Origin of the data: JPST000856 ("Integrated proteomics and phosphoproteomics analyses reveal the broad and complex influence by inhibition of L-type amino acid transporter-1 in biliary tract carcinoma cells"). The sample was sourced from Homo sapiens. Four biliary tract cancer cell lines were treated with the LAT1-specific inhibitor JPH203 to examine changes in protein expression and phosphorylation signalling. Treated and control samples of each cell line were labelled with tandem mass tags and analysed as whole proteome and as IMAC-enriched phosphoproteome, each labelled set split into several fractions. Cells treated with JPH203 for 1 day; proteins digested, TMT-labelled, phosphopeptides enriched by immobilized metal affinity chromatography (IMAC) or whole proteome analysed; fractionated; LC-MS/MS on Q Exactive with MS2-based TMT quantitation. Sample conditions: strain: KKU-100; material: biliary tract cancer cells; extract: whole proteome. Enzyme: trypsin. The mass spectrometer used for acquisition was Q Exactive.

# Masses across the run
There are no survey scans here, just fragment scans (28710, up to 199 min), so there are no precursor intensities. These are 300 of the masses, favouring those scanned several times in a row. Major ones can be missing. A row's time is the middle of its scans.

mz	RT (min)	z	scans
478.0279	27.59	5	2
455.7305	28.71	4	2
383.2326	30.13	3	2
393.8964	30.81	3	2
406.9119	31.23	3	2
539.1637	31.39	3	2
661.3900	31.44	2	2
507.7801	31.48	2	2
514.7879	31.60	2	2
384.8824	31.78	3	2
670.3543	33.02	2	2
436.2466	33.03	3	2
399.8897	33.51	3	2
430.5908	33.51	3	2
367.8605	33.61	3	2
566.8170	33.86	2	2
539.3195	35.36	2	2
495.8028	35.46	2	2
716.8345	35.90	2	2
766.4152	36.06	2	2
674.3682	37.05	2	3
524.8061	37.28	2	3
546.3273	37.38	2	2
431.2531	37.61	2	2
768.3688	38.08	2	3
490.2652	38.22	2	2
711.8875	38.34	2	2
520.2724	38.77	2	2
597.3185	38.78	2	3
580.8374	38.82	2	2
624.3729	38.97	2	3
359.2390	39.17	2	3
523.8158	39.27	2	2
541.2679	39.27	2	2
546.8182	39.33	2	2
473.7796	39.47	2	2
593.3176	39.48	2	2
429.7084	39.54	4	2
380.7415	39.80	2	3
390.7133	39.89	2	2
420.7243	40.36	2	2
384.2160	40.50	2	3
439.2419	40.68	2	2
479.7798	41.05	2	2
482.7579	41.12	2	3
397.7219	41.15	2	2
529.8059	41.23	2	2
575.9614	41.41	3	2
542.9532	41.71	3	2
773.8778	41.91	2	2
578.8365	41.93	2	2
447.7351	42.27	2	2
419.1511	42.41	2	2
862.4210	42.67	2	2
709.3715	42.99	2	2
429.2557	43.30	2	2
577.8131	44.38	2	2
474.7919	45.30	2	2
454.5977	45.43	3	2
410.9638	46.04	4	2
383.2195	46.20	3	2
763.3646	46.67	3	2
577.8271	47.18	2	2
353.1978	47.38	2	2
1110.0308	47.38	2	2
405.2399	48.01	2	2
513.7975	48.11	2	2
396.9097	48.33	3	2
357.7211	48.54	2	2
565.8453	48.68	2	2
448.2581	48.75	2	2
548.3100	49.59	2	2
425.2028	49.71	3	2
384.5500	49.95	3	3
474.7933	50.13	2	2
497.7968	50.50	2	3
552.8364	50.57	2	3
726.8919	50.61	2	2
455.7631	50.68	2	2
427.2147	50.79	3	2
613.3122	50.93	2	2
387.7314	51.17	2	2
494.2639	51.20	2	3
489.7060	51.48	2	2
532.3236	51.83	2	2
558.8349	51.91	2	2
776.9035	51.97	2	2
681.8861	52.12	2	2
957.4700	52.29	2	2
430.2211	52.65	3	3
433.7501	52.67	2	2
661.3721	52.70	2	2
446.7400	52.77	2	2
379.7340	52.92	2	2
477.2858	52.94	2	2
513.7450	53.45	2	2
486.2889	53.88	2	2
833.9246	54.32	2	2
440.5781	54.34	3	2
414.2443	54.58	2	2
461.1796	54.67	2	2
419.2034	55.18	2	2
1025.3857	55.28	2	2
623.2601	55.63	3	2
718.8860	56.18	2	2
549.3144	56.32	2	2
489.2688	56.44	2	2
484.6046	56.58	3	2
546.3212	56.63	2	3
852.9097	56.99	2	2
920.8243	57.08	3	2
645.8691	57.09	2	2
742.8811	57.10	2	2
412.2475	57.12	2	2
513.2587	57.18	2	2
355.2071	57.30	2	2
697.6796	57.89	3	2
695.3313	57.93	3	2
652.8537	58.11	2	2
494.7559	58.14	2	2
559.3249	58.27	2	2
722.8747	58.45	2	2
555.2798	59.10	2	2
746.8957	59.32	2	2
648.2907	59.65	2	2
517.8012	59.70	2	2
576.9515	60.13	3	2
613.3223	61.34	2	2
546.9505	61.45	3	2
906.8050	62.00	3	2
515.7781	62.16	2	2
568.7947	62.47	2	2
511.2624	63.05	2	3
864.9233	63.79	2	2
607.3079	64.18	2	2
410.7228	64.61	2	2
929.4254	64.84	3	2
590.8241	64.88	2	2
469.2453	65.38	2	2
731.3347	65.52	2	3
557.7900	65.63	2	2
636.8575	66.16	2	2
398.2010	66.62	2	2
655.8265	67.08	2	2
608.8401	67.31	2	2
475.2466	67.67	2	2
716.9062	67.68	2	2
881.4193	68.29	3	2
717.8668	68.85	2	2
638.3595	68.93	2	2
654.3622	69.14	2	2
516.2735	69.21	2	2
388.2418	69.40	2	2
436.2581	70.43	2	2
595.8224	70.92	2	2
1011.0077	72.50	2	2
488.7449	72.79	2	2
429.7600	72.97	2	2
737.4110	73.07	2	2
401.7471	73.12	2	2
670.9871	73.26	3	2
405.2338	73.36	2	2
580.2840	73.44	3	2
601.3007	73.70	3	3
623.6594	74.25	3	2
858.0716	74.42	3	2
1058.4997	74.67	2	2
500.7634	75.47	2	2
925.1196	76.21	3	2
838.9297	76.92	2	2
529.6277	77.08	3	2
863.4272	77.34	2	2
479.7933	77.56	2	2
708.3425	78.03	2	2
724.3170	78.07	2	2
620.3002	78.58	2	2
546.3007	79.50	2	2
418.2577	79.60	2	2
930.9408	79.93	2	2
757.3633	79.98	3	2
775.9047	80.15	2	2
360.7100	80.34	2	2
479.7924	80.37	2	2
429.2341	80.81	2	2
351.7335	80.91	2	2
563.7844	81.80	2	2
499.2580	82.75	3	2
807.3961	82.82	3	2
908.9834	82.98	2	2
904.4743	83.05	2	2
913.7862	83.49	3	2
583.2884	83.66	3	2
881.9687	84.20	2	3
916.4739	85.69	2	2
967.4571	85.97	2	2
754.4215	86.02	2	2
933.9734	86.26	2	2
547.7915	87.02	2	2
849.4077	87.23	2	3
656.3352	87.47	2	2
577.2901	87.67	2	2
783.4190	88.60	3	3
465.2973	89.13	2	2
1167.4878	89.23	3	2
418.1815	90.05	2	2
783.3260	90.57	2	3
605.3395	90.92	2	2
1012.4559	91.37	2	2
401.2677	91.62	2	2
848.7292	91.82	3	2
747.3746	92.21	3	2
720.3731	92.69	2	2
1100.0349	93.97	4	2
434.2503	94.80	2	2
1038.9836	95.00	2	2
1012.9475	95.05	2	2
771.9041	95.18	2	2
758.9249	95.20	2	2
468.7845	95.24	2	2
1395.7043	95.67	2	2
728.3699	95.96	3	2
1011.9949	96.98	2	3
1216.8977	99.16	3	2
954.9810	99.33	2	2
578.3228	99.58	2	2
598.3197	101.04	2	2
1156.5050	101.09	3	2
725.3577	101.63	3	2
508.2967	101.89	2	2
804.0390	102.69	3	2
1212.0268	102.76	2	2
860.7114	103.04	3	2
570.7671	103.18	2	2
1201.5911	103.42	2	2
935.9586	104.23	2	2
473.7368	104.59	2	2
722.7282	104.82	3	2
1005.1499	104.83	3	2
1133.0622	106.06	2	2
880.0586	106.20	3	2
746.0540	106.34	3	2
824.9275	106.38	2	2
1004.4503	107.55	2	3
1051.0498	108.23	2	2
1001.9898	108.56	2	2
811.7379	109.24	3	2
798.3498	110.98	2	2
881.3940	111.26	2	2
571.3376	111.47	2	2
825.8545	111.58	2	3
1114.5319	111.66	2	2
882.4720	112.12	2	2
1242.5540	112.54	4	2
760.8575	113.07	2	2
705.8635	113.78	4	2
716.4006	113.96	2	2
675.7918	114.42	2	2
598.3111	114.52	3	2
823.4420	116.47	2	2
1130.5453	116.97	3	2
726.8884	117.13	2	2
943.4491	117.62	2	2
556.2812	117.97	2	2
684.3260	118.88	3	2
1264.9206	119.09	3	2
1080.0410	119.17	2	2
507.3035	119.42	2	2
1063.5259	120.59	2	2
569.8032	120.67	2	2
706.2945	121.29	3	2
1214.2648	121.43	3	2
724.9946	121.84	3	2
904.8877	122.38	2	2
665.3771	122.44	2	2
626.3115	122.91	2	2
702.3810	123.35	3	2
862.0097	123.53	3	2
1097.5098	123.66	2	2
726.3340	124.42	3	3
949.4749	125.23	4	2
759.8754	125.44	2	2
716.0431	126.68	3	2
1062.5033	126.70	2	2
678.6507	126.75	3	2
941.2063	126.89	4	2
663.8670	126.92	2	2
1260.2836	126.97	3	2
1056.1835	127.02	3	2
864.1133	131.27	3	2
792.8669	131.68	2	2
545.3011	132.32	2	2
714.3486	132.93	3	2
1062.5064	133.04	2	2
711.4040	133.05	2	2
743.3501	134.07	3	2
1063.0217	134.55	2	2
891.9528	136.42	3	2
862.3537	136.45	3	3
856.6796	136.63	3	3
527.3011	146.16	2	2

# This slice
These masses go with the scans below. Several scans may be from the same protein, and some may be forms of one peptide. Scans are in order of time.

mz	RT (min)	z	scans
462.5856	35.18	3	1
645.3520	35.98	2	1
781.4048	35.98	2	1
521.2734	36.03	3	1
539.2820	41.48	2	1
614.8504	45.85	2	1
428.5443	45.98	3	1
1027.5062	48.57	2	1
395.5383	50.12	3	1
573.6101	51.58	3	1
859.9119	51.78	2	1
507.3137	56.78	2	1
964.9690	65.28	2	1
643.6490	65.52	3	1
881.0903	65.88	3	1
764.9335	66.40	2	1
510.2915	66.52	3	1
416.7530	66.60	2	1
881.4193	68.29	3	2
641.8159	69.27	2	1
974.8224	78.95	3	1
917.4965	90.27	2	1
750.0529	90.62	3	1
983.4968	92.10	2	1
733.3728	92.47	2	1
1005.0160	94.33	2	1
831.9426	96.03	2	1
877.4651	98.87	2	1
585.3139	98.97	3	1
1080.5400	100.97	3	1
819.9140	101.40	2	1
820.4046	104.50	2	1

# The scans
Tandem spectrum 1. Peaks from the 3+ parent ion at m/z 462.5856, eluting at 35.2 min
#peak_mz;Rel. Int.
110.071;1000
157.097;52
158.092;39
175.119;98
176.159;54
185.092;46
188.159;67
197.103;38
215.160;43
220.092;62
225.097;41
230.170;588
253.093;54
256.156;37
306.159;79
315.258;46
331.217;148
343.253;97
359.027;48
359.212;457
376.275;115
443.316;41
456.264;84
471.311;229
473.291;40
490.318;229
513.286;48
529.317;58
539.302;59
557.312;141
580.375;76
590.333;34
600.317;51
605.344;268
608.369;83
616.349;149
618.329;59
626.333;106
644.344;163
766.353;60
Annotation: immonium H at 110.071, tag ion at 230.170, b1 at 359.212, y3 at 605.344, y2 at 490.318, b4 at 644.344, a4 at 616.349, a1 at 331.217, b3 at 557.312, y1 at 376.275, b4-H2O at 626.333, b2 at 456.264, b3-H2O at 539.302, a3 at 529.317, int(HD) at 253.093, int(SH) at 225.097, y2-NH3 at 473.291, int(SH-CO) at 197.103
Suggested sequence: [TMT6plex]-EPTSHDNK[TMT6plex]
Estimated probability: 99%

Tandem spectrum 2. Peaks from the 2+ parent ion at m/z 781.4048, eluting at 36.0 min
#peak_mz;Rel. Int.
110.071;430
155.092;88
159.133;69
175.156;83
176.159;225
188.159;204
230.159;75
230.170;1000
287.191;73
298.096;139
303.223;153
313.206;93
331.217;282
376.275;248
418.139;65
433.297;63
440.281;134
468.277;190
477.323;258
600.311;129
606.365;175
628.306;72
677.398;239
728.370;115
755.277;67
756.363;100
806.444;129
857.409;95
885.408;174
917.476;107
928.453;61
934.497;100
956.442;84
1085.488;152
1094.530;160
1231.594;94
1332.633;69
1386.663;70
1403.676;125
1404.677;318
Annotation: tag ion at 230.170, immonium H at 110.071, b1 at 331.217, y2 at 477.323, y1 at 376.275, y4 at 677.398, b2 at 468.277, y3 at 606.365, b5 at 885.408, y7 at 1094.530, a1 at 303.223, b7 at 1085.488, int(HC[Carbamidomethyl]) at 298.096, a2 at 440.281, a3 at 600.311, y5 at 806.444, a4 at 728.370, y6-NH3 at 917.476, b4 at 756.363, y6 at 934.497, a5 at 857.409, y8 at 1231.594, b6 at 956.442, b3 at 628.306, int(C[Carbamidomethyl]QE) at 418.139, a6 at 928.453
Suggested sequence: [TMT6plex]-THC[Carbamidomethyl]QEAETK[TMT6plex]
Estimated probability: 99%

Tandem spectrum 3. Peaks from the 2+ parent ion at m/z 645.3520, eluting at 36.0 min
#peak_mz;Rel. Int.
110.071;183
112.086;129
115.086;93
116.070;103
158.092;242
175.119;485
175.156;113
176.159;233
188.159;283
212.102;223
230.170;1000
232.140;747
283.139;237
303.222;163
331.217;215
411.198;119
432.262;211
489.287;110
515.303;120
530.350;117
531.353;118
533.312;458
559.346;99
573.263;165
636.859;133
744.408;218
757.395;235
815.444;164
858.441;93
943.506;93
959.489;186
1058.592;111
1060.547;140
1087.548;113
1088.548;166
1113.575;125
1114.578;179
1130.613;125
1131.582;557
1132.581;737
Annotation: tag ion at 230.170, y1 at 175.119, b3 at 533.312, y1-NH3 at 158.092, int(PNA) at 283.139, y7 at 757.395, b5 at 744.408, b1 at 331.217, b2 at 432.262, y9 at 959.489, b6 at 815.444, a1 at 303.222, immonium R-NH3 at 112.086, b3-H2O at 515.303, int(PNAQ) at 411.198, y8 at 858.441, b7 at 943.506
Suggested sequence: [TMT6plex]-TTTPNAQATR
Estimated probability: 99%

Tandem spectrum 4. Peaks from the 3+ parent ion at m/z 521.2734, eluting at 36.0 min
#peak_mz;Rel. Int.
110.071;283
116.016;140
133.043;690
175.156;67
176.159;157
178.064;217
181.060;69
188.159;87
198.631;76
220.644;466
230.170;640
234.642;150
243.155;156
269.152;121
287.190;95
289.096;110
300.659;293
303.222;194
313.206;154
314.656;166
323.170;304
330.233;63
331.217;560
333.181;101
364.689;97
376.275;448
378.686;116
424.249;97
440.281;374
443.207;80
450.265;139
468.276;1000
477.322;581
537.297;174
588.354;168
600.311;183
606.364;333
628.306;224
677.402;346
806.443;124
The same neutral mass as scan 2, at another charge and at about the same time. Shared peaks include that scan's b1, b2, b3, y1, y2, y3, y4 and y5.
Annotation: b2 at 468.276, immonium C(cam) at 133.043, tag ion at 230.170, y2 at 477.322, b1 at 331.217, y1 at 376.275, a2 at 440.281, y4 at 677.402, y3 at 606.364, immonium H at 110.071, b3 at 628.306, a1 at 303.222, a3 at 600.311, y3-H2O at 588.354, b3^2+ at 314.656, b2^2+ at 234.642, b2-H2O at 450.265, y5 at 806.443, b4^2+ at 378.686, int(C[Carbamidomethyl]Q) at 289.096, b5^2+ at 443.207
Suggested sequence: [TMT6plex]-THC[Carbamidomethyl]QEAETK[TMT6plex]
Estimated probability: 99%

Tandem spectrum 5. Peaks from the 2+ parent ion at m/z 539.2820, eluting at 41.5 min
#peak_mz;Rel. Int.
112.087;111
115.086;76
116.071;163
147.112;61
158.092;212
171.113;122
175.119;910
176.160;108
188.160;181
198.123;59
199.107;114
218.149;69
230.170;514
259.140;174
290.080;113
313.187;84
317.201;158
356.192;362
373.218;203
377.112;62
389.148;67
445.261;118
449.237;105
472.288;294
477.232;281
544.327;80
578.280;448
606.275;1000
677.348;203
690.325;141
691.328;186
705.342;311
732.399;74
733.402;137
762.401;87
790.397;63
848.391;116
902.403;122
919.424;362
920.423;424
Annotation: b3 at 606.275, y1 at 175.119, tag ion at 230.170, a3 at 578.280, y3-NH3 at 356.192, b4 at 705.342, y4 at 472.288, b2 at 477.232, y1-NH3 at 158.092, a4 at 677.348, y3 at 373.218, y2-NH3 at 259.140, b1 at 317.201, int(PT-CO) at 171.113, int(PT) at 199.107, int(C[Carbamidomethyl]E) at 290.080, immonium R-NH3 at 112.087, a2 at 449.237, int(C[Carbamidomethyl]EV) at 389.148
Suggested sequence: [TMT6plex]-SC[Carbamidomethyl]EVPTR
Estimated probability: 99%

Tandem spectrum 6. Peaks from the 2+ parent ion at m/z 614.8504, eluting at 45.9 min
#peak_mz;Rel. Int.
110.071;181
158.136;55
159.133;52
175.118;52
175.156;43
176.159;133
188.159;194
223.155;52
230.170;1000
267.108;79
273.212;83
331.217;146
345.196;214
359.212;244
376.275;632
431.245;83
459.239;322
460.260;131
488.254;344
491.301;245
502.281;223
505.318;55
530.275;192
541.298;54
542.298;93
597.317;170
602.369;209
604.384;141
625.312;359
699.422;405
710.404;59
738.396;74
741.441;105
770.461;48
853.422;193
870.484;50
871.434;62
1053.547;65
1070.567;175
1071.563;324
Annotation: tag ion at 230.170, y1 at 376.275, y4 at 699.422, b2 at 459.239, a3 at 502.281, b1 at 345.196, y3 at 602.369, b6 at 853.422, b3 at 530.275, a2 at 431.245, y2 at 505.318, y5 at 770.461
Suggested sequence: [TMT6plex]-DNAPPEK[TMT6plex]
Estimated probability: 99%

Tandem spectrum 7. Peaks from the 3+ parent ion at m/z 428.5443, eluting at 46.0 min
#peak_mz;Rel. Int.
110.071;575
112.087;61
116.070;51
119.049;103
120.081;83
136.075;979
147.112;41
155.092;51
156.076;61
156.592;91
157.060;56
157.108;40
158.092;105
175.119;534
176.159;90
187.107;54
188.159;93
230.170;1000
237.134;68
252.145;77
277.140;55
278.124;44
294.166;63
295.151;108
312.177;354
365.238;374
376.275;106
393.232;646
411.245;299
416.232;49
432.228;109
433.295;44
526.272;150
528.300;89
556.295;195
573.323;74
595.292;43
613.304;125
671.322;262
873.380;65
Annotation: tag ion at 230.170, immonium Y at 136.075, b1 at 393.232, immonium H at 110.071, y1 at 175.119, a1 at 365.238, y2 at 312.177, y3 at 411.245, b3 at 671.322, b2 at 556.295, y4 at 526.272, y5 at 613.304, y2-NH3 at 295.151, y1-NH3 at 158.092, y2^2+ at 156.592, a2 at 528.300, int(VH) at 237.134, b5 at 873.380, y2-H2O at 294.166, immonium R-NH3 at 112.087, y5-H2O at 595.292, y1-H2O at 157.108
Suggested sequence: [TMT6plex]-YYN[Deamidated]SDVHR
Estimated probability: 99%

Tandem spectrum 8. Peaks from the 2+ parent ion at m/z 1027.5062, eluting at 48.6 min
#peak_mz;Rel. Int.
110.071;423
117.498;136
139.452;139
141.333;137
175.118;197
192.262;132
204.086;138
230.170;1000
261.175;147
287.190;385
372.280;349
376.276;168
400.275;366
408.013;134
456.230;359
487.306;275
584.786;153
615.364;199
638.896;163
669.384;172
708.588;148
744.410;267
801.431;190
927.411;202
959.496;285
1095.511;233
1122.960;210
Annotation: tag ion at 230.170, immonium H at 110.071, b1 at 287.190, b2 at 400.275, y4 at 456.230, a2 at 372.280, b8 at 959.496, b3 at 487.306, b5 at 744.410, y11 at 1095.511, b4 at 615.364, y1 at 175.118, b6 at 801.431
Suggested sequence: [TMT6plex]-GLSQEGTGPPTSAGEGHSR
Estimated probability: 99%

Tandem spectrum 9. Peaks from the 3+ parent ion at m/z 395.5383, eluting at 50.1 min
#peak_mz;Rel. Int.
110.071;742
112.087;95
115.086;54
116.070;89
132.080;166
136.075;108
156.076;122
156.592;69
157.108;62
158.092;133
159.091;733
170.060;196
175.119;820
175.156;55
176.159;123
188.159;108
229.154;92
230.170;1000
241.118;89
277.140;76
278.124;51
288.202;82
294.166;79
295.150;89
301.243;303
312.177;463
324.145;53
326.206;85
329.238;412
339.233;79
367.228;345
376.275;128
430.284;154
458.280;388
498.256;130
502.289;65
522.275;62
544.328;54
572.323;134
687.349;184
Annotation: tag ion at 230.170, y1 at 175.119, immonium H at 110.071, immonium W at 159.091, y2 at 312.177, b1 at 329.238, b2 at 458.280, a1 at 301.243, b4 at 687.349, a2 at 430.284, b3 at 572.323, y1-NH3 at 158.092, y3 at 498.256, immonium R-NH3 at 112.087, y2-NH3 at 295.150, y3-NH3^2+ at 241.118, y2-H2O at 294.166, y2^2+ at 156.592, y1-H2O at 157.108, a3 at 544.328, int(WH) at 324.145
Suggested sequence: [TMT6plex]-VENDWHR
Estimated probability: 99%

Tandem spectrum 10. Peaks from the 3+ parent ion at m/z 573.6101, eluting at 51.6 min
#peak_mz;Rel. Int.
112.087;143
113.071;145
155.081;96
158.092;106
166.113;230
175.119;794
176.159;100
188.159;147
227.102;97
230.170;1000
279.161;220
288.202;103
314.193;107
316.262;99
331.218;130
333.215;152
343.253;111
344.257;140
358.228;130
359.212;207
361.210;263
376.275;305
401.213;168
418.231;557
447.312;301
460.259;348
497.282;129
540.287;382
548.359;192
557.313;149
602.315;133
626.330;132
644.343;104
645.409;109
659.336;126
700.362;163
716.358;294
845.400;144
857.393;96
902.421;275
Annotation: tag ion at 230.170, y1 at 175.119, b2 at 418.231, y4-NH3 at 540.287, y3 at 460.259, b6 at 716.358, b8 at 902.421, b1 at 361.210, y2^2+ at 166.113, y4^2+ at 279.161, a1 at 333.215, y4 at 557.313, b7 at 845.400, immonium R-NH3 at 112.087, b4 at 602.315, y2 at 331.218, b5 at 659.336, y2-NH3 at 314.193, y1-NH3 at 158.092, int(EP) at 227.102, y7-NH3 at 857.393, int(GP) at 155.081
Suggested sequence: [TMT6plex]-MGPSGGEGMEPERR
Estimated probability: 99%

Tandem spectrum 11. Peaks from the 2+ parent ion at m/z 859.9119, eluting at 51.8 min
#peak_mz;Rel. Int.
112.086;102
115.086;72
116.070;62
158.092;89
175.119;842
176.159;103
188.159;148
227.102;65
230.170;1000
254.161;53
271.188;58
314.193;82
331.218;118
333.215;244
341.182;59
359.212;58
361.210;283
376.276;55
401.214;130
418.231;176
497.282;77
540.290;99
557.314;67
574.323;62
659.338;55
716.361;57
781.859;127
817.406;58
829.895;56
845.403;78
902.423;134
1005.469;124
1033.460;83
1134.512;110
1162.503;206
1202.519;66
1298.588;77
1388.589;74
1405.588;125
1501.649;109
The same neutral mass as scan 10, in a different charge state and at about the same time. Recurring here: scan 10's b2, b5, b6, b7, b8, y1, y2 and y4.
Annotation: tag ion at 230.170, y1 at 175.119, b1 at 361.210, a1 at 333.215, b10 at 1162.503, b2 at 418.231, b8 at 902.423, a9 at 1005.469, y2 at 331.218, a10 at 1134.512, immonium R-NH3 at 112.086, y4-NH3 at 540.290, y1-NH3 at 158.092, b9 at 1033.460, y2-NH3 at 314.193, b7 at 845.403, b12 at 1388.589, y4 at 557.314, int(EP) at 227.102, y6 at 817.406, b6 at 716.361, b5 at 659.338
Suggested sequence: [TMT6plex]-MGPSGGEGMEPERR
Estimated probability: 99%

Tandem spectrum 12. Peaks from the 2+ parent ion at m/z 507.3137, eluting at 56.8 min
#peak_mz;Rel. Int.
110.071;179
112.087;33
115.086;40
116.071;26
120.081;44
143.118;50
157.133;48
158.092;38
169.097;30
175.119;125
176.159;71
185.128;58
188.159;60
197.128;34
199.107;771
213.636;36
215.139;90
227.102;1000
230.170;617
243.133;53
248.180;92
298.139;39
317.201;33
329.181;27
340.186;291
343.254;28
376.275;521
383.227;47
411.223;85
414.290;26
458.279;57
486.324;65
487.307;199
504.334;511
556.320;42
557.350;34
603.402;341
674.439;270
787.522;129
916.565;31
Annotation: b2 at 227.102, a2 at 199.107, tag ion at 230.170, y1 at 376.275, y2 at 504.334, y3 at 603.402, b3 at 340.186, y4 at 674.439, y2-NH3 at 487.307, y5 at 787.522, int(EL-CO) at 215.139, b4 at 411.223, y2-H2O at 486.324, int(LA) at 185.128, int(EL) at 243.133, int(LA-CO) at 157.133, a4 at 383.227, y6 at 916.565
Suggested sequence: PELAVQK[TMT6plex]
Estimated probability: 99%

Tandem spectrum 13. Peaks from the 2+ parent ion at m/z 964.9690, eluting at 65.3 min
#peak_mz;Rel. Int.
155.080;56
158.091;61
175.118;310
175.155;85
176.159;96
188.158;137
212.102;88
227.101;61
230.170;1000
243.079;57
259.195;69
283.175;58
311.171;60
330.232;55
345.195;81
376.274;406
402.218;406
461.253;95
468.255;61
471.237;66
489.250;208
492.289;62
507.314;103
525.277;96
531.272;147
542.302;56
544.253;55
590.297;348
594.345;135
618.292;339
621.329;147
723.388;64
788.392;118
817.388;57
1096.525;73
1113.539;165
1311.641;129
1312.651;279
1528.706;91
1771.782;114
Annotation: tag ion at 230.170, b2 at 402.218, a4 at 590.297, b4 at 618.292, y1 at 175.118, b3 at 489.250, y12 at 1113.539, y14 at 1311.641, y6-NH3 at 525.277, a3 at 461.253, int(GPG) at 212.102, y12-NH3 at 1096.525, a1 at 259.195, b3-H2O at 471.237, y5-NH3 at 468.255, y1-NH3 at 158.091, int(PGGV) at 311.171, y6 at 542.302
Suggested sequence: [TMT6plex]-GDSEPTPGC[Carbamidomethyl]SGLGPGGVR
Estimated probability: 90%

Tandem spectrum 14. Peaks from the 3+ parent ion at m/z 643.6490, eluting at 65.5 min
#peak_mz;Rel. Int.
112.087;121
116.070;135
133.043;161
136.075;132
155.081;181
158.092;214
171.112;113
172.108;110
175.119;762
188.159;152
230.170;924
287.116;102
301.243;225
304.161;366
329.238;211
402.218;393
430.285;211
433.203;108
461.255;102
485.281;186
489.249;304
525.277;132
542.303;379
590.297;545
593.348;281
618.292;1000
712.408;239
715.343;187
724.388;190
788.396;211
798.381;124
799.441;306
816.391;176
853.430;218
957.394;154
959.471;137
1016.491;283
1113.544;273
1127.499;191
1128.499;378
Same neutral mass as scan 13, at another charge and at about the same time. Recurring here: scan 13's b2, b3, b4, y1, y6 and y12.
Annotation: b4 at 618.292, tag ion at 230.170, y1 at 175.119, a4 at 590.297, b2 at 402.218, y6 at 542.303, y9 at 799.441, b3 at 489.249, y11 at 1016.491, y12 at 1113.544, y8 at 712.408, y1-NH3 at 158.092, a6 at 788.396, b5 at 715.343, y5 at 485.281, int(PG) at 155.081, b6 at 816.391, immonium C(cam) at 133.043, y10 at 959.471, y6-NH3 at 525.277, b6-H2O at 798.381, immonium R-NH3 at 112.087, int(GL) at 171.112, a3 at 461.255
Suggested sequence: [TMT6plex]-GDSEPTPGC[Carbamidomethyl]SGLGPGGVR
Estimated probability: 99%
Looks chimeric with: [TMT6plex]-VTYMEEER (2+), giving y2 at 304.161, b2 at 430.285, y3 at 433.203, b3 at 593.348, b4 at 724.388, b5 at 853.430, y7 at 957.394

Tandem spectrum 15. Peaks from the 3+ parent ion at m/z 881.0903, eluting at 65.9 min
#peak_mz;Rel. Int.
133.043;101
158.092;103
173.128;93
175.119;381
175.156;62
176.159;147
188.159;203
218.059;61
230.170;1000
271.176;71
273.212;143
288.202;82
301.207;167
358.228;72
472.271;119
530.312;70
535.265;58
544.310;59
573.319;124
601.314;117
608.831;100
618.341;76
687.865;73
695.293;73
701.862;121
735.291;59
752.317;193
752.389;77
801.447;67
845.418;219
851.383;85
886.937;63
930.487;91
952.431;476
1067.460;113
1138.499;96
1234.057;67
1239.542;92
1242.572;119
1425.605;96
Annotation: tag ion at 230.170, y8 at 952.431, y1 at 175.119, b12^2+ at 845.418, y6 at 752.317, b1 at 301.207, a1 at 273.212, a4 at 573.319, b9^2+ at 701.862, b3 at 472.271, b4 at 601.314, y9 at 1067.460, y1-NH3 at 158.092, immonium C(cam) at 133.043, b7^2+ at 608.831, y10 at 1138.499, y13 at 1425.605, y11 at 1239.542, y7 at 851.383, y2 at 288.202, b10^2+ at 752.389, y5 at 695.293, b2 at 358.228, y2-NH3 at 271.176, b13-H2O^2+ at 886.937, int(GC[Carbamidomethyl]) at 218.059, y6-NH3 at 735.291, b6^2+ at 544.310, y4 at 535.265
Suggested sequence: [TMT6plex]-AGNEK[TMT6plex]EEGETADTVGC[Carbamidomethyl]C[Carbamidomethyl]SLR
Estimated probability: 99%

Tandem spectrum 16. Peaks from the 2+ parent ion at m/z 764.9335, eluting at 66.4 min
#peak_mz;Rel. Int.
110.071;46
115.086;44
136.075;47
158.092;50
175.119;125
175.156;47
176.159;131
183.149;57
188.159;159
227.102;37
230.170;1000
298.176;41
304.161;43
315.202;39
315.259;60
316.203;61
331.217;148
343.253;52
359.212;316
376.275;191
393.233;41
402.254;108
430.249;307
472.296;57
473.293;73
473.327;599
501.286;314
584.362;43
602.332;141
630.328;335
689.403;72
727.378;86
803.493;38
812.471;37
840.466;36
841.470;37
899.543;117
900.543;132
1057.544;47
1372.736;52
Annotation: tag ion at 230.170, y2 at 473.327, b4 at 630.328, b1 at 359.212, b3 at 501.286, b2 at 430.249, y1 at 376.275, a1 at 331.217, a4 at 602.332, y6 isotope at 900.543, y6 at 899.543, a2 at 402.254, b5 at 727.378, a3 at 473.293, y4 at 689.403, y3-H2O at 584.362, y5-NH3^2+ at 393.233, int(PLS) at 298.176, a6 at 812.471, int(EP) at 227.102, b6 isotope at 841.470, b6 at 840.466
Suggested sequence: [TMT6plex]-EAAEPLSEPK[TMT6plex]
Estimated probability: 99%

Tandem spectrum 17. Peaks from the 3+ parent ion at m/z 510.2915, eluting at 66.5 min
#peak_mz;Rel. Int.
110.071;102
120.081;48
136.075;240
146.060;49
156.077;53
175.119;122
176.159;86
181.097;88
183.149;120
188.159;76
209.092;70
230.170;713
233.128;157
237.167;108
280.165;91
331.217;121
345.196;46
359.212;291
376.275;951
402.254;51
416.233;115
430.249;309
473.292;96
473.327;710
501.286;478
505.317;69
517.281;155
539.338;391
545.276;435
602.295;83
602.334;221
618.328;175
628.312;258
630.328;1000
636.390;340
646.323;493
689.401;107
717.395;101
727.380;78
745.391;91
Same neutral mass as scan 16, at another charge and at about the same time. Recurring here: that scan's b1, b2, b3, b4, b5, y1, y2 and y4.
Annotation: b4 at 630.328, y1 at 376.275, tag ion at 230.170, y2 at 473.327, b3 at 501.286, b2 at 430.249, b1 at 359.212, a4 at 602.334, a1 at 331.217, y2^2+ at 237.167, y4 at 689.401, a3 at 473.292, b5 at 727.380, a2 at 402.254
Suggested sequence: [TMT6plex]-EAAEPLSEPK[TMT6plex]
Estimated probability: 99%

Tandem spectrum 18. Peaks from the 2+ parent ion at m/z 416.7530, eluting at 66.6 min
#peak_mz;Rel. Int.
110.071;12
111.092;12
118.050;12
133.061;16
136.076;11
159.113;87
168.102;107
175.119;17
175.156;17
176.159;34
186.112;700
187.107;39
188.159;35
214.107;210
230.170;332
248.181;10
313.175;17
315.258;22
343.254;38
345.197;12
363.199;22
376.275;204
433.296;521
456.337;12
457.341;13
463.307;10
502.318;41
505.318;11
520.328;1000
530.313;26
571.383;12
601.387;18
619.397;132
Annotation: no assignments
Suggested sequence: unknown

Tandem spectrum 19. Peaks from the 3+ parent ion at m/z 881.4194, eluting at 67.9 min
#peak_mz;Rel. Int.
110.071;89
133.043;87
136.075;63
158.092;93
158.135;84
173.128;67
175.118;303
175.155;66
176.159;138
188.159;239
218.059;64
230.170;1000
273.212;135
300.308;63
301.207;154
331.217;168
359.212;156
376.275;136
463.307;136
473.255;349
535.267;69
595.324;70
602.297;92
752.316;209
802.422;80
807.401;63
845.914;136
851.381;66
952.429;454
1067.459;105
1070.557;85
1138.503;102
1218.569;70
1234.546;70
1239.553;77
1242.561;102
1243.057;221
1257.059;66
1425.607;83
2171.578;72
Against scan 15, this peptide measures about 0.99 Da heavier. Shared peaks include scan 15's y4, y6, y7, y8, y9, y10, y11 and y13. Shifted by that mass, divided by the ion's charge: scan 15's b3 to 473.255, b4 to 602.297, b12^2+ to 845.914.
Annotation: tag ion at 230.170, y8 at 952.429, b3 at 473.255, y1 at 175.118, y6 at 752.316, b1 at 301.207, b12^2+ at 845.914, a1 at 273.212, y9 at 1067.459, y10 at 1138.503, y1-NH3 at 158.092, b4 at 602.297, immonium C(cam) at 133.043, y13 at 1425.607, y11 at 1239.553, y4 at 535.267, y7 at 851.381, int(GC[Carbamidomethyl]) at 218.059
Suggested sequence: [TMT6plex]-AGN[Deamidated]EK[TMT6plex]EEGETADTVGC[Carbamidomethyl]C[Carbamidomethyl]SLR
Estimated probability: 70%
Close rivals: other (30%)

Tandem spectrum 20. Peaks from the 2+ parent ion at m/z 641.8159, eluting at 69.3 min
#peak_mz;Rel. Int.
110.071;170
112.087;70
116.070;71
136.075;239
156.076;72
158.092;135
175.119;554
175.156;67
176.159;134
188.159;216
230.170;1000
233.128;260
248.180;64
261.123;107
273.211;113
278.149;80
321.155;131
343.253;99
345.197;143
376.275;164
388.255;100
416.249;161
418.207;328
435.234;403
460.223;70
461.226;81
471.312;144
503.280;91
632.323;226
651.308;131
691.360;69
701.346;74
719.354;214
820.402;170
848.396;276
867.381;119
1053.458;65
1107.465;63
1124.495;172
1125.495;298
Annotation: tag ion at 230.170, y1 at 175.119, y3 at 435.234, y3-NH3 at 418.207, b5 at 848.396, int(PY-CO) at 233.128, immonium Y at 136.075, b3 at 632.323, b4 at 719.354, a5 at 820.402, b1 at 416.249, y1-NH3 at 158.092, y5 at 651.308, y2-NH3 at 321.155, y7 at 867.381, int(PY) at 261.123, a1 at 388.255, b2 at 503.280, b4-H2O at 701.346, immonium R-NH3 at 112.087, a4 at 691.360
Suggested sequence: [TMT6plex]-WSESEPYR
Estimated probability: 99%

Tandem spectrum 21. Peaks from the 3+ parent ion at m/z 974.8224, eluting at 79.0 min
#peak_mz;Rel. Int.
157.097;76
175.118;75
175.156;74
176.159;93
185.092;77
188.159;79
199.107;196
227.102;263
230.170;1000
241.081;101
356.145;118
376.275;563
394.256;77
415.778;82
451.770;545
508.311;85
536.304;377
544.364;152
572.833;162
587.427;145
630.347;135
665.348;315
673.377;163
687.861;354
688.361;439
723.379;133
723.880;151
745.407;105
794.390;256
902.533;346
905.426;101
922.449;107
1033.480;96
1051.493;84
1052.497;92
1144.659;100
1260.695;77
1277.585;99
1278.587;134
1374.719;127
Annotation: tag ion at 230.170, y1 at 376.275, b4^2+ at 451.770, b8^2+ isotope at 688.361, y2 at 536.304, b8^2+ at 687.861, b4 at 902.533, y3 at 665.348, int(PE) at 227.102, y4 at 794.390, int(PE-CO) at 199.107, b6^2+ at 572.833, b9^2+ isotope at 723.880, b1 at 587.427, b7^2+ at 630.347, y8 isotope at 1278.587, b9^2+ at 723.379, b8 at 1374.719, int(PEE) at 356.145, y5 at 922.449, y5-NH3 at 905.426, b6 at 1144.659, y8 at 1277.585, y6-H2O at 1033.480, y6 isotope at 1052.497, b5^2+ at 508.311, y6 at 1051.493, b3^2+ at 394.256, int(SP) at 185.092, int(SP-CO) at 157.097
Suggested sequence: [TMT6plex]-K[TMT6plex]AEDIEN[Deamidated]DALSPEEQEEC[Carbamidomethyl]K[TMT6plex]
Estimated probability: 99%

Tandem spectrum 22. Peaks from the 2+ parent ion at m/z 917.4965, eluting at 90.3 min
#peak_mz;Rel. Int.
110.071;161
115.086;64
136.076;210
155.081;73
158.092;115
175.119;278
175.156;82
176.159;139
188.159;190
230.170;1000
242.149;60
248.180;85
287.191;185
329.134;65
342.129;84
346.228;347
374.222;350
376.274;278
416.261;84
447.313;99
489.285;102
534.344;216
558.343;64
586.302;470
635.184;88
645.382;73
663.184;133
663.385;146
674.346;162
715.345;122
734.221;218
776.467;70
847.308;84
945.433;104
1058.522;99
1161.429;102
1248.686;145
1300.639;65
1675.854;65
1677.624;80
Annotation: tag ion at 230.170, b4 at 586.302, b2 at 374.222, a2 at 346.228, y1 at 376.274, y3 at 534.344, b1 at 287.191, y4 at 663.385, y9 at 1248.686, b5 at 715.345, b7 at 945.433, y2 at 447.313, b8 at 1058.522, int(PN[Deamidated]E) at 342.129, y5 at 776.467, b10 at 1300.639
Suggested sequence: [TMT6plex]-GSPN[Deamidated]ETELIESAK[TMT6plex]
Estimated probability: 99%

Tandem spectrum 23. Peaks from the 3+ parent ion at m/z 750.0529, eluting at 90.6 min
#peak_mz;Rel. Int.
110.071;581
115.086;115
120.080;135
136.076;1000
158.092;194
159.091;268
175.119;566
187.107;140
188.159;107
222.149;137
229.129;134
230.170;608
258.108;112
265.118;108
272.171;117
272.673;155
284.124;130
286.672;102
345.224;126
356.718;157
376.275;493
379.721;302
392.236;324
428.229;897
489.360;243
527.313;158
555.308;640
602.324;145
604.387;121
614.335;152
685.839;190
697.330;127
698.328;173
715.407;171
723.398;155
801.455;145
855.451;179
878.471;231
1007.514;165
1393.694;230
Annotation: immonium Y at 136.076, b6^2+ at 428.229, b3-NH3 at 555.308, tag ion at 230.170, y1 at 175.119, y7 at 878.471, y12 at 1393.694, y1-NH3 at 158.092, b11^2+ at 685.839, b6 at 855.451, y6 at 715.407, y8 at 1007.514, b5-NH3 at 723.398, y5 at 602.324, int(SV) at 187.107, b2^2+ at 222.149, y2-NH3 at 229.129, int(PAN[Deamidated]) at 284.124, y3 at 345.224, int(QE) at 258.108, b3^2+ at 286.672
Suggested sequence: [TMT6plex]-GREPAN[Deamidated]EASVEYLQEVAR
Estimated probability: 98%

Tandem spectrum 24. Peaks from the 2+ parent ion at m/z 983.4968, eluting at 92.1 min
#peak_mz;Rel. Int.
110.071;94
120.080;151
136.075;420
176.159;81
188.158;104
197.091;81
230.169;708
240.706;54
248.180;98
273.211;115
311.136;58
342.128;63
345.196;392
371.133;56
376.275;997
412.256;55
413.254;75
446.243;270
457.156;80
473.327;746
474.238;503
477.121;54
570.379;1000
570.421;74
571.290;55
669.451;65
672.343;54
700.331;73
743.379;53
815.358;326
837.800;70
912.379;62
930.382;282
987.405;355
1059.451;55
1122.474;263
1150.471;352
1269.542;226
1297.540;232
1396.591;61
Annotation: y3 at 570.379, y1 at 376.275, y2 at 473.327, tag ion at 230.169, b2 at 474.238, immonium Y at 136.075, b1 at 345.196, b7 at 987.405, b8 at 1150.471, b5 at 815.358, b6 at 930.382, a2 at 446.243, a8 at 1122.474, b9 at 1297.540, a9 at 1269.542, immonium F at 120.080, int(PEDD) at 457.156, b4 at 700.331, y4 at 669.451, int(PED) at 342.128, b6-H2O at 912.379, int(YF) at 311.136, b3 at 571.290
Suggested sequence: [TMT6plex]-DEPEDDGYFVPPK[TMT6plex]
Estimated probability: 99%

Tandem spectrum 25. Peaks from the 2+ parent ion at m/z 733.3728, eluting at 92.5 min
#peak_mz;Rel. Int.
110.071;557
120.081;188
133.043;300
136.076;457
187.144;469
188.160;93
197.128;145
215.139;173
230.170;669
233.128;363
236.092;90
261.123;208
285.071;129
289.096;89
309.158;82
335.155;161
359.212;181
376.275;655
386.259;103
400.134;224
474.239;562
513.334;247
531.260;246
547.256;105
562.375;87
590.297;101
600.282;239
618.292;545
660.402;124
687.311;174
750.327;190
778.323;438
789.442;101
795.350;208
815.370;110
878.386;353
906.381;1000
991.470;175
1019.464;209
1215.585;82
Annotation: b6 at 906.381, tag ion at 230.170, b2 at 474.239, b4 at 618.292, b5 at 778.323, a6 at 878.386, immonium C(cam) at 133.043, b3 at 531.260, b4-H2O at 600.282, b7 at 1019.464, a5 at 750.327, b1 at 359.212, a7 at 991.470, y2-H2O at 215.139, a4 at 590.297, b9-H2O at 1215.585
Suggested sequence: [TMT6plex]-EN[Deamidated]GSC[Carbamidomethyl]QIITIT
Estimated probability: 99%

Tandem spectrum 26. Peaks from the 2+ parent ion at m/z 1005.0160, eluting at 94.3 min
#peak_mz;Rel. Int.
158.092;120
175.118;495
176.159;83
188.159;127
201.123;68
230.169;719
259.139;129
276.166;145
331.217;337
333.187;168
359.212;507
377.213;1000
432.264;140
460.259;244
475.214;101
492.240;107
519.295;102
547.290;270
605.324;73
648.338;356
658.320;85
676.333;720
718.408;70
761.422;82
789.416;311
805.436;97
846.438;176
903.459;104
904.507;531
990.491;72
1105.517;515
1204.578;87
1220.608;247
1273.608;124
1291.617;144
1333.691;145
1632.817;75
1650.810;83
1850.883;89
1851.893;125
Annotation: y3 at 377.213, b4 at 676.333, tag ion at 230.169, y8 at 904.507, b9 at 1105.517, b1 at 359.212, y1 at 175.118, a4 at 648.338, a1 at 331.217, b5 at 789.416, b3 at 547.290, y12 at 1220.608, b2 at 460.259, b6 at 846.438, y13 at 1333.691, y2 at 276.166, b11 at 1291.617, a2 at 432.264, y2-NH3 at 259.139, b11-H2O at 1273.608, y1-NH3 at 158.092, y4 at 492.240, b7 at 903.459, a3 at 519.295, y4-NH3 at 475.214, y7 at 805.436, b10 at 1204.578, b4-H2O at 658.320, y16 at 1650.810, a5 at 761.422, b14 at 1632.817, y5 at 605.324, b8 at 990.491, y6 at 718.408, int(SI) at 201.123
Suggested sequence: [TMT6plex]-ETSELGGSDVSILDTTR
Estimated probability: 99%

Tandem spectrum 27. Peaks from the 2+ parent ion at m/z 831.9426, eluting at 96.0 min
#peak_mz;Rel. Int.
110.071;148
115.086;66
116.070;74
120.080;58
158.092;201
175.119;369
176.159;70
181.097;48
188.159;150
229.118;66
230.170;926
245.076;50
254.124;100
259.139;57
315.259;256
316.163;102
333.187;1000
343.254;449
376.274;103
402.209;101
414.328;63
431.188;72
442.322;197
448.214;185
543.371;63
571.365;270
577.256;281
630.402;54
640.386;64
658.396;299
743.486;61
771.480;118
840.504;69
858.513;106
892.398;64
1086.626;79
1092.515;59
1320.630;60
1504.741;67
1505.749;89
Annotation: y3 at 333.187, tag ion at 230.170, b1 at 343.254, y1 at 175.119, b4 at 658.396, y5 at 577.256, b3 at 571.365, a1 at 315.259, y1-NH3 at 158.092, b2 at 442.322, y4 at 448.214, b5 at 771.480, b6 at 858.513, y3-NH3 at 316.163, b8 at 1086.626, y4-NH3 at 431.188, b6-H2O at 840.504, int(VE) at 229.118, b4-H2O at 640.386, y8 at 892.398, a2 at 414.328, a3 at 543.371, a5 at 743.486, y12 at 1320.630, y10 at 1092.515, y2-NH3 at 259.139, a4 at 630.402, int(DE) at 245.076
Suggested sequence: [TMT6plex]-LVESISLDEN[Deamidated]GTR
Estimated probability: 99%

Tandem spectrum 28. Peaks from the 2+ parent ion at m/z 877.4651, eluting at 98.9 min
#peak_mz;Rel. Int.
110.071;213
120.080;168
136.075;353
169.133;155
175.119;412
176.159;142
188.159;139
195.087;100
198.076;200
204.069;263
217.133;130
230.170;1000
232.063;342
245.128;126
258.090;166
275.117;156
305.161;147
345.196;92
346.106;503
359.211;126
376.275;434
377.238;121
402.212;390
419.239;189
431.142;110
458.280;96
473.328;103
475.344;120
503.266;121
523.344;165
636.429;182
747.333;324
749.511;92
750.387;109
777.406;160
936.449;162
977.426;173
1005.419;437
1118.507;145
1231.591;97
Annotation: tag ion at 230.170, b7 at 1005.419, y1 at 376.275, b5 at 747.333, y3 at 636.429, a7 at 977.426, immonium F at 120.080, y2 at 523.344, b8 at 1118.507, b3 at 503.266, int(GEED) at 431.142, b9 at 1231.591, y4 at 749.511
Suggested sequence: [TMT6plex]-SGEEDEEILFK[TMT6plex]
Estimated probability: 99%

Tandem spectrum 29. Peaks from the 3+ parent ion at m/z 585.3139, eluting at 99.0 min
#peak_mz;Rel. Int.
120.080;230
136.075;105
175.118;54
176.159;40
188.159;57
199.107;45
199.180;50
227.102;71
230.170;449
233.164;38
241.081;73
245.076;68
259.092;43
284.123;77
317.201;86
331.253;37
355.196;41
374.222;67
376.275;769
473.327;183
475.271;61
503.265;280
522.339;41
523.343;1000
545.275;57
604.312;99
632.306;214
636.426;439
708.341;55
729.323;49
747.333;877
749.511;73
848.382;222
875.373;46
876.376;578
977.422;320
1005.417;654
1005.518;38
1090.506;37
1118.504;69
The same neutral mass as scan 28, in a different charge state and at about the same time. Shared peaks include that scan's b3, b5, b7, b8, y1, y2, y3 and y4.
Annotation: y2 at 523.343, b5 at 747.333, y1 at 376.275, b7 at 1005.417, b6 at 876.376, tag ion at 230.170, y3 at 636.426, a7 at 977.422, b3 at 503.265, immonium F at 120.080, a6 at 848.382, b4 at 632.306, a4 at 604.312, b1 at 317.201, int(EE-H2O) at 241.081, y4 at 749.511, b8 at 1118.504, int(ED) at 245.076, b2 at 374.222, a3 at 475.271, b5-H2O at 729.323, int(EE) at 259.092, a8 at 1090.506
Suggested sequence: [TMT6plex]-SGEEDEEILFK[TMT6plex]
Estimated probability: 99%

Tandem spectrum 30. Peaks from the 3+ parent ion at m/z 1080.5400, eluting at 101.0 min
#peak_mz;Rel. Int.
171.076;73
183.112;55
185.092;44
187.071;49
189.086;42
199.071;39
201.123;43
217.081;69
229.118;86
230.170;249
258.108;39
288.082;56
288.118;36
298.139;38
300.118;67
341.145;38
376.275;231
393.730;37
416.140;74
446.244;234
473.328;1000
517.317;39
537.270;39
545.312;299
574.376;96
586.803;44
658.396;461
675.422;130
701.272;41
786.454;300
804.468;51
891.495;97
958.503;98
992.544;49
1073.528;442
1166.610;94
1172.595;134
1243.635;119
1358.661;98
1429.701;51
Annotation: y2 at 473.328, b4 at 658.396, b8 at 1073.528, b5 at 786.454, b3 at 545.312, tag ion at 230.170, b2 at 446.244, y1 at 376.275, b9 at 1172.595, y4 at 675.422, b10 at 1243.635, b7 at 958.503, b11 at 1358.661, y6 at 891.495, y3 at 574.376, y9 at 1166.610, int(EV) at 229.118, int(QGDD) at 416.140, int(TS-H2O) at 171.076, int(SE) at 217.081, int(GDD) at 288.082, y5 at 804.468, b12 at 1429.701, int(AD) at 187.071, y7 at 992.544, int(EV-CO) at 201.123, int(TS) at 189.086, int(SE-H2O) at 199.071, int(ADA) at 258.108, a3 at 517.317, y5-H2O^2+ at 393.730, int(DAT) at 288.118
Suggested sequence: [TMT6plex]-TDVIQGDDVADATSEVEVSSTSETTPK[TMT6plex]
Estimated probability: 99%

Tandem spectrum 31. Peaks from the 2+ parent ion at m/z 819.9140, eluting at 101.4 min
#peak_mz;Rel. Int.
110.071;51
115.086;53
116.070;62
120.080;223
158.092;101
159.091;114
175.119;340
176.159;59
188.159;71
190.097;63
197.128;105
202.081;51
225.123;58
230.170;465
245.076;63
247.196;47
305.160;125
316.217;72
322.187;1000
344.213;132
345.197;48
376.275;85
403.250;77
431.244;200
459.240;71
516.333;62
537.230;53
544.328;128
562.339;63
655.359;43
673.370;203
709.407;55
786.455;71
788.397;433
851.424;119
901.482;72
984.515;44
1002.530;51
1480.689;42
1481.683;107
Annotation: y2 at 322.187, tag ion at 230.170, b5 at 788.397, y1 at 175.119, immonium F at 120.080, b4 at 673.370, b2 at 431.244, b1 at 344.213, b3 at 544.328, y2-NH3 at 305.160, y7 at 851.424, y1-NH3 at 158.092, a2 at 403.250, b6 at 901.482, a1 at 316.217, int(ED) at 245.076, a3 at 516.333, b7 at 1002.530, b7-H2O at 984.515, b4-H2O at 655.359
Suggested sequence: [TMT6plex]-NSLEDLTAEDFR
Estimated probability: 99%

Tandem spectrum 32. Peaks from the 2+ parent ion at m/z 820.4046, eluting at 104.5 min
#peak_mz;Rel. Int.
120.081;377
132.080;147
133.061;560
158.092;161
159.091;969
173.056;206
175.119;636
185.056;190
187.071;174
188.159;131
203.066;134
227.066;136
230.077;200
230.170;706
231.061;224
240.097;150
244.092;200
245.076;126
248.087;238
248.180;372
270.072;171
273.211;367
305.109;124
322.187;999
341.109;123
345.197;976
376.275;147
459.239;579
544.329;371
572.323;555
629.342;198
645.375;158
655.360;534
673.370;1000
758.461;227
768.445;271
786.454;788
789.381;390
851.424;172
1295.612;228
Against scan 31, the neutral mass is about 0.98 Da heavier. Recurring here: that scan's y1, y2 and y7. Shifted by that mass: scan 31's b1 to 345.197, b5 to 789.381.
Annotation: y2 at 322.187, b1 at 345.197, tag ion at 230.170, y1 at 175.119, b5 at 789.381, immonium F at 120.081, y11 at 1295.612, y7 at 851.424, y1-NH3 at 158.092
Suggested sequence: [TMT6plex]-N[Deamidated]SLEDLTAEDFR
Estimated probability: 70%
Close rivals: other (30%)

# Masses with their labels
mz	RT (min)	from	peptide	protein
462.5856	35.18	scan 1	[TMT6plex]-EPTSHDNK[TMT6plex]	RANBP2
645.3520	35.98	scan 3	[TMT6plex]-TTTPNAQATR	CD55
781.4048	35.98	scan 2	[TMT6plex]-THC[Carbamidomethyl]QEAETK[TMT6plex]	RNF213
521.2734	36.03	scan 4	[TMT6plex]-THC[Carbamidomethyl]QEAETK[TMT6plex]	RNF213
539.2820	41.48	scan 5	[TMT6plex]-SC[Carbamidomethyl]EVPTR	CD55
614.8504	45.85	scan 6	[TMT6plex]-DNAPPEK[TMT6plex]	RNF213
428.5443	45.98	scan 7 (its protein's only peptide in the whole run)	[TMT6plex]-YYN[Deamidated]SDVHR	SRM (rests on one peptide)
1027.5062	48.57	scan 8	[TMT6plex]-GLSQEGTGPPTSAGEGHSR	RNF213
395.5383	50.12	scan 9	[TMT6plex]-VENDWHR	RNF213
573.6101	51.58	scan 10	[TMT6plex]-MGPSGGEGMEPERR	LASP1
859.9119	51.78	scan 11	[TMT6plex]-MGPSGGEGMEPERR	LASP1
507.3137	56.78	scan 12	PELAVQK[TMT6plex]	PSMD7
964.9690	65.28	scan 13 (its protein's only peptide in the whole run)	[TMT6plex]-GDSEPTPGC[Carbamidomethyl]SGLGPGGVR	TSEN15 (rests on one peptide)
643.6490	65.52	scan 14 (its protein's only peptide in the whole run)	[TMT6plex]-GDSEPTPGC[Carbamidomethyl]SGLGPGGVR	TSEN15 (rests on one peptide)
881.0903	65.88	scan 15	[TMT6plex]-AGNEK[TMT6plex]EEGETADTVGC[Carbamidomethyl]C[Carbamidomethyl]SLR	TOP1
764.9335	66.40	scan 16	[TMT6plex]-EAAEPLSEPK[TMT6plex]	RNF213
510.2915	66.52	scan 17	[TMT6plex]-EAAEPLSEPK[TMT6plex]	RNF213
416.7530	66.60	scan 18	not assigned	-
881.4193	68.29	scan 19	[TMT6plex]-AGN[Deamidated]EK[TMT6plex]EEGETADTVGC[Carbamidomethyl]C[Carbamidomethyl]SLR (uncertain)	TOP1, if the peptide is right
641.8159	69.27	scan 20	[TMT6plex]-WSESEPYR	UBR5
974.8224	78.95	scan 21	[TMT6plex]-K[TMT6plex]AEDIEN[Deamidated]DALSPEEQEEC[Carbamidomethyl]K[TMT6plex]	RANBP2
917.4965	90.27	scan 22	[TMT6plex]-GSPN[Deamidated]ETELIESAK[TMT6plex]	RNF213
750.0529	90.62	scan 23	[TMT6plex]-GREPAN[Deamidated]EASVEYLQEVAR	RNF213
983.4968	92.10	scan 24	[TMT6plex]-DEPEDDGYFVPPK[TMT6plex]	TOP1
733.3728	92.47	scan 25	[TMT6plex]-EN[Deamidated]GSC[Carbamidomethyl]QIITIT	ATP13A3
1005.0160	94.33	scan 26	[TMT6plex]-ETSELGGSDVSILDTTR	RNF213
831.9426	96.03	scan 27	[TMT6plex]-LVESISLDEN[Deamidated]GTR	RNF213
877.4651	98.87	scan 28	[TMT6plex]-SGEEDEEILFK[TMT6plex]	RANBP2
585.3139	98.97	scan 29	[TMT6plex]-SGEEDEEILFK[TMT6plex]	RANBP2
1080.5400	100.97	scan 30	[TMT6plex]-TDVIQGDDVADATSEVEVSSTSETTPK[TMT6plex]	RANBP2
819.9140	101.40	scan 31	[TMT6plex]-NSLEDLTAEDFR	UBR5
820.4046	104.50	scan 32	[TMT6plex]-N[Deamidated]SLEDLTAEDFR (uncertain)	UBR5, if the peptide is right

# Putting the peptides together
- Scans 1, 21, 28, 29 and 30: 4 peptides of E3 SUMO-protein ligase RanBP2 (RANBP2, P49792). These scans cover residues 690-708, 1325-1332, 2480-2506 and 2925-2935 of its 3224 residues.
- Scans 2, 4, 6, 8, 9, 16, 17, 22, 23, 26 and 27: 9 peptides of E3 ubiquitin-protein ligase RNF213 (RNF213, Q63HN8). These scans cover residues 215-233, 308-316, 1239-1248, 2601-2613, 2903-2915, 3518-3534, 4080-4086, 4214-4231 and 4270-4276 of its 5207 residues.
- Scans 3 and 5: 2 peptides of Complement decay-accelerating factor (CD55, P08174). These scans cover residues 97-103 and 320-329 of its 381 residues.
- Scans 15 and 24: 2 peptides of DNA topoisomerase 1 (TOP1, P11387). These scans cover residues 118-130 and 489-508 of its 765 residues. Scan 19 may belong here too.
- Scans 20 and 31: 2 peptides of E3 ubiquitin-protein ligase UBR5 (UBR5, O95071). These scans cover residues 395-402 and 2665-2676 of its 2799 residues. Scan 32 may belong here too.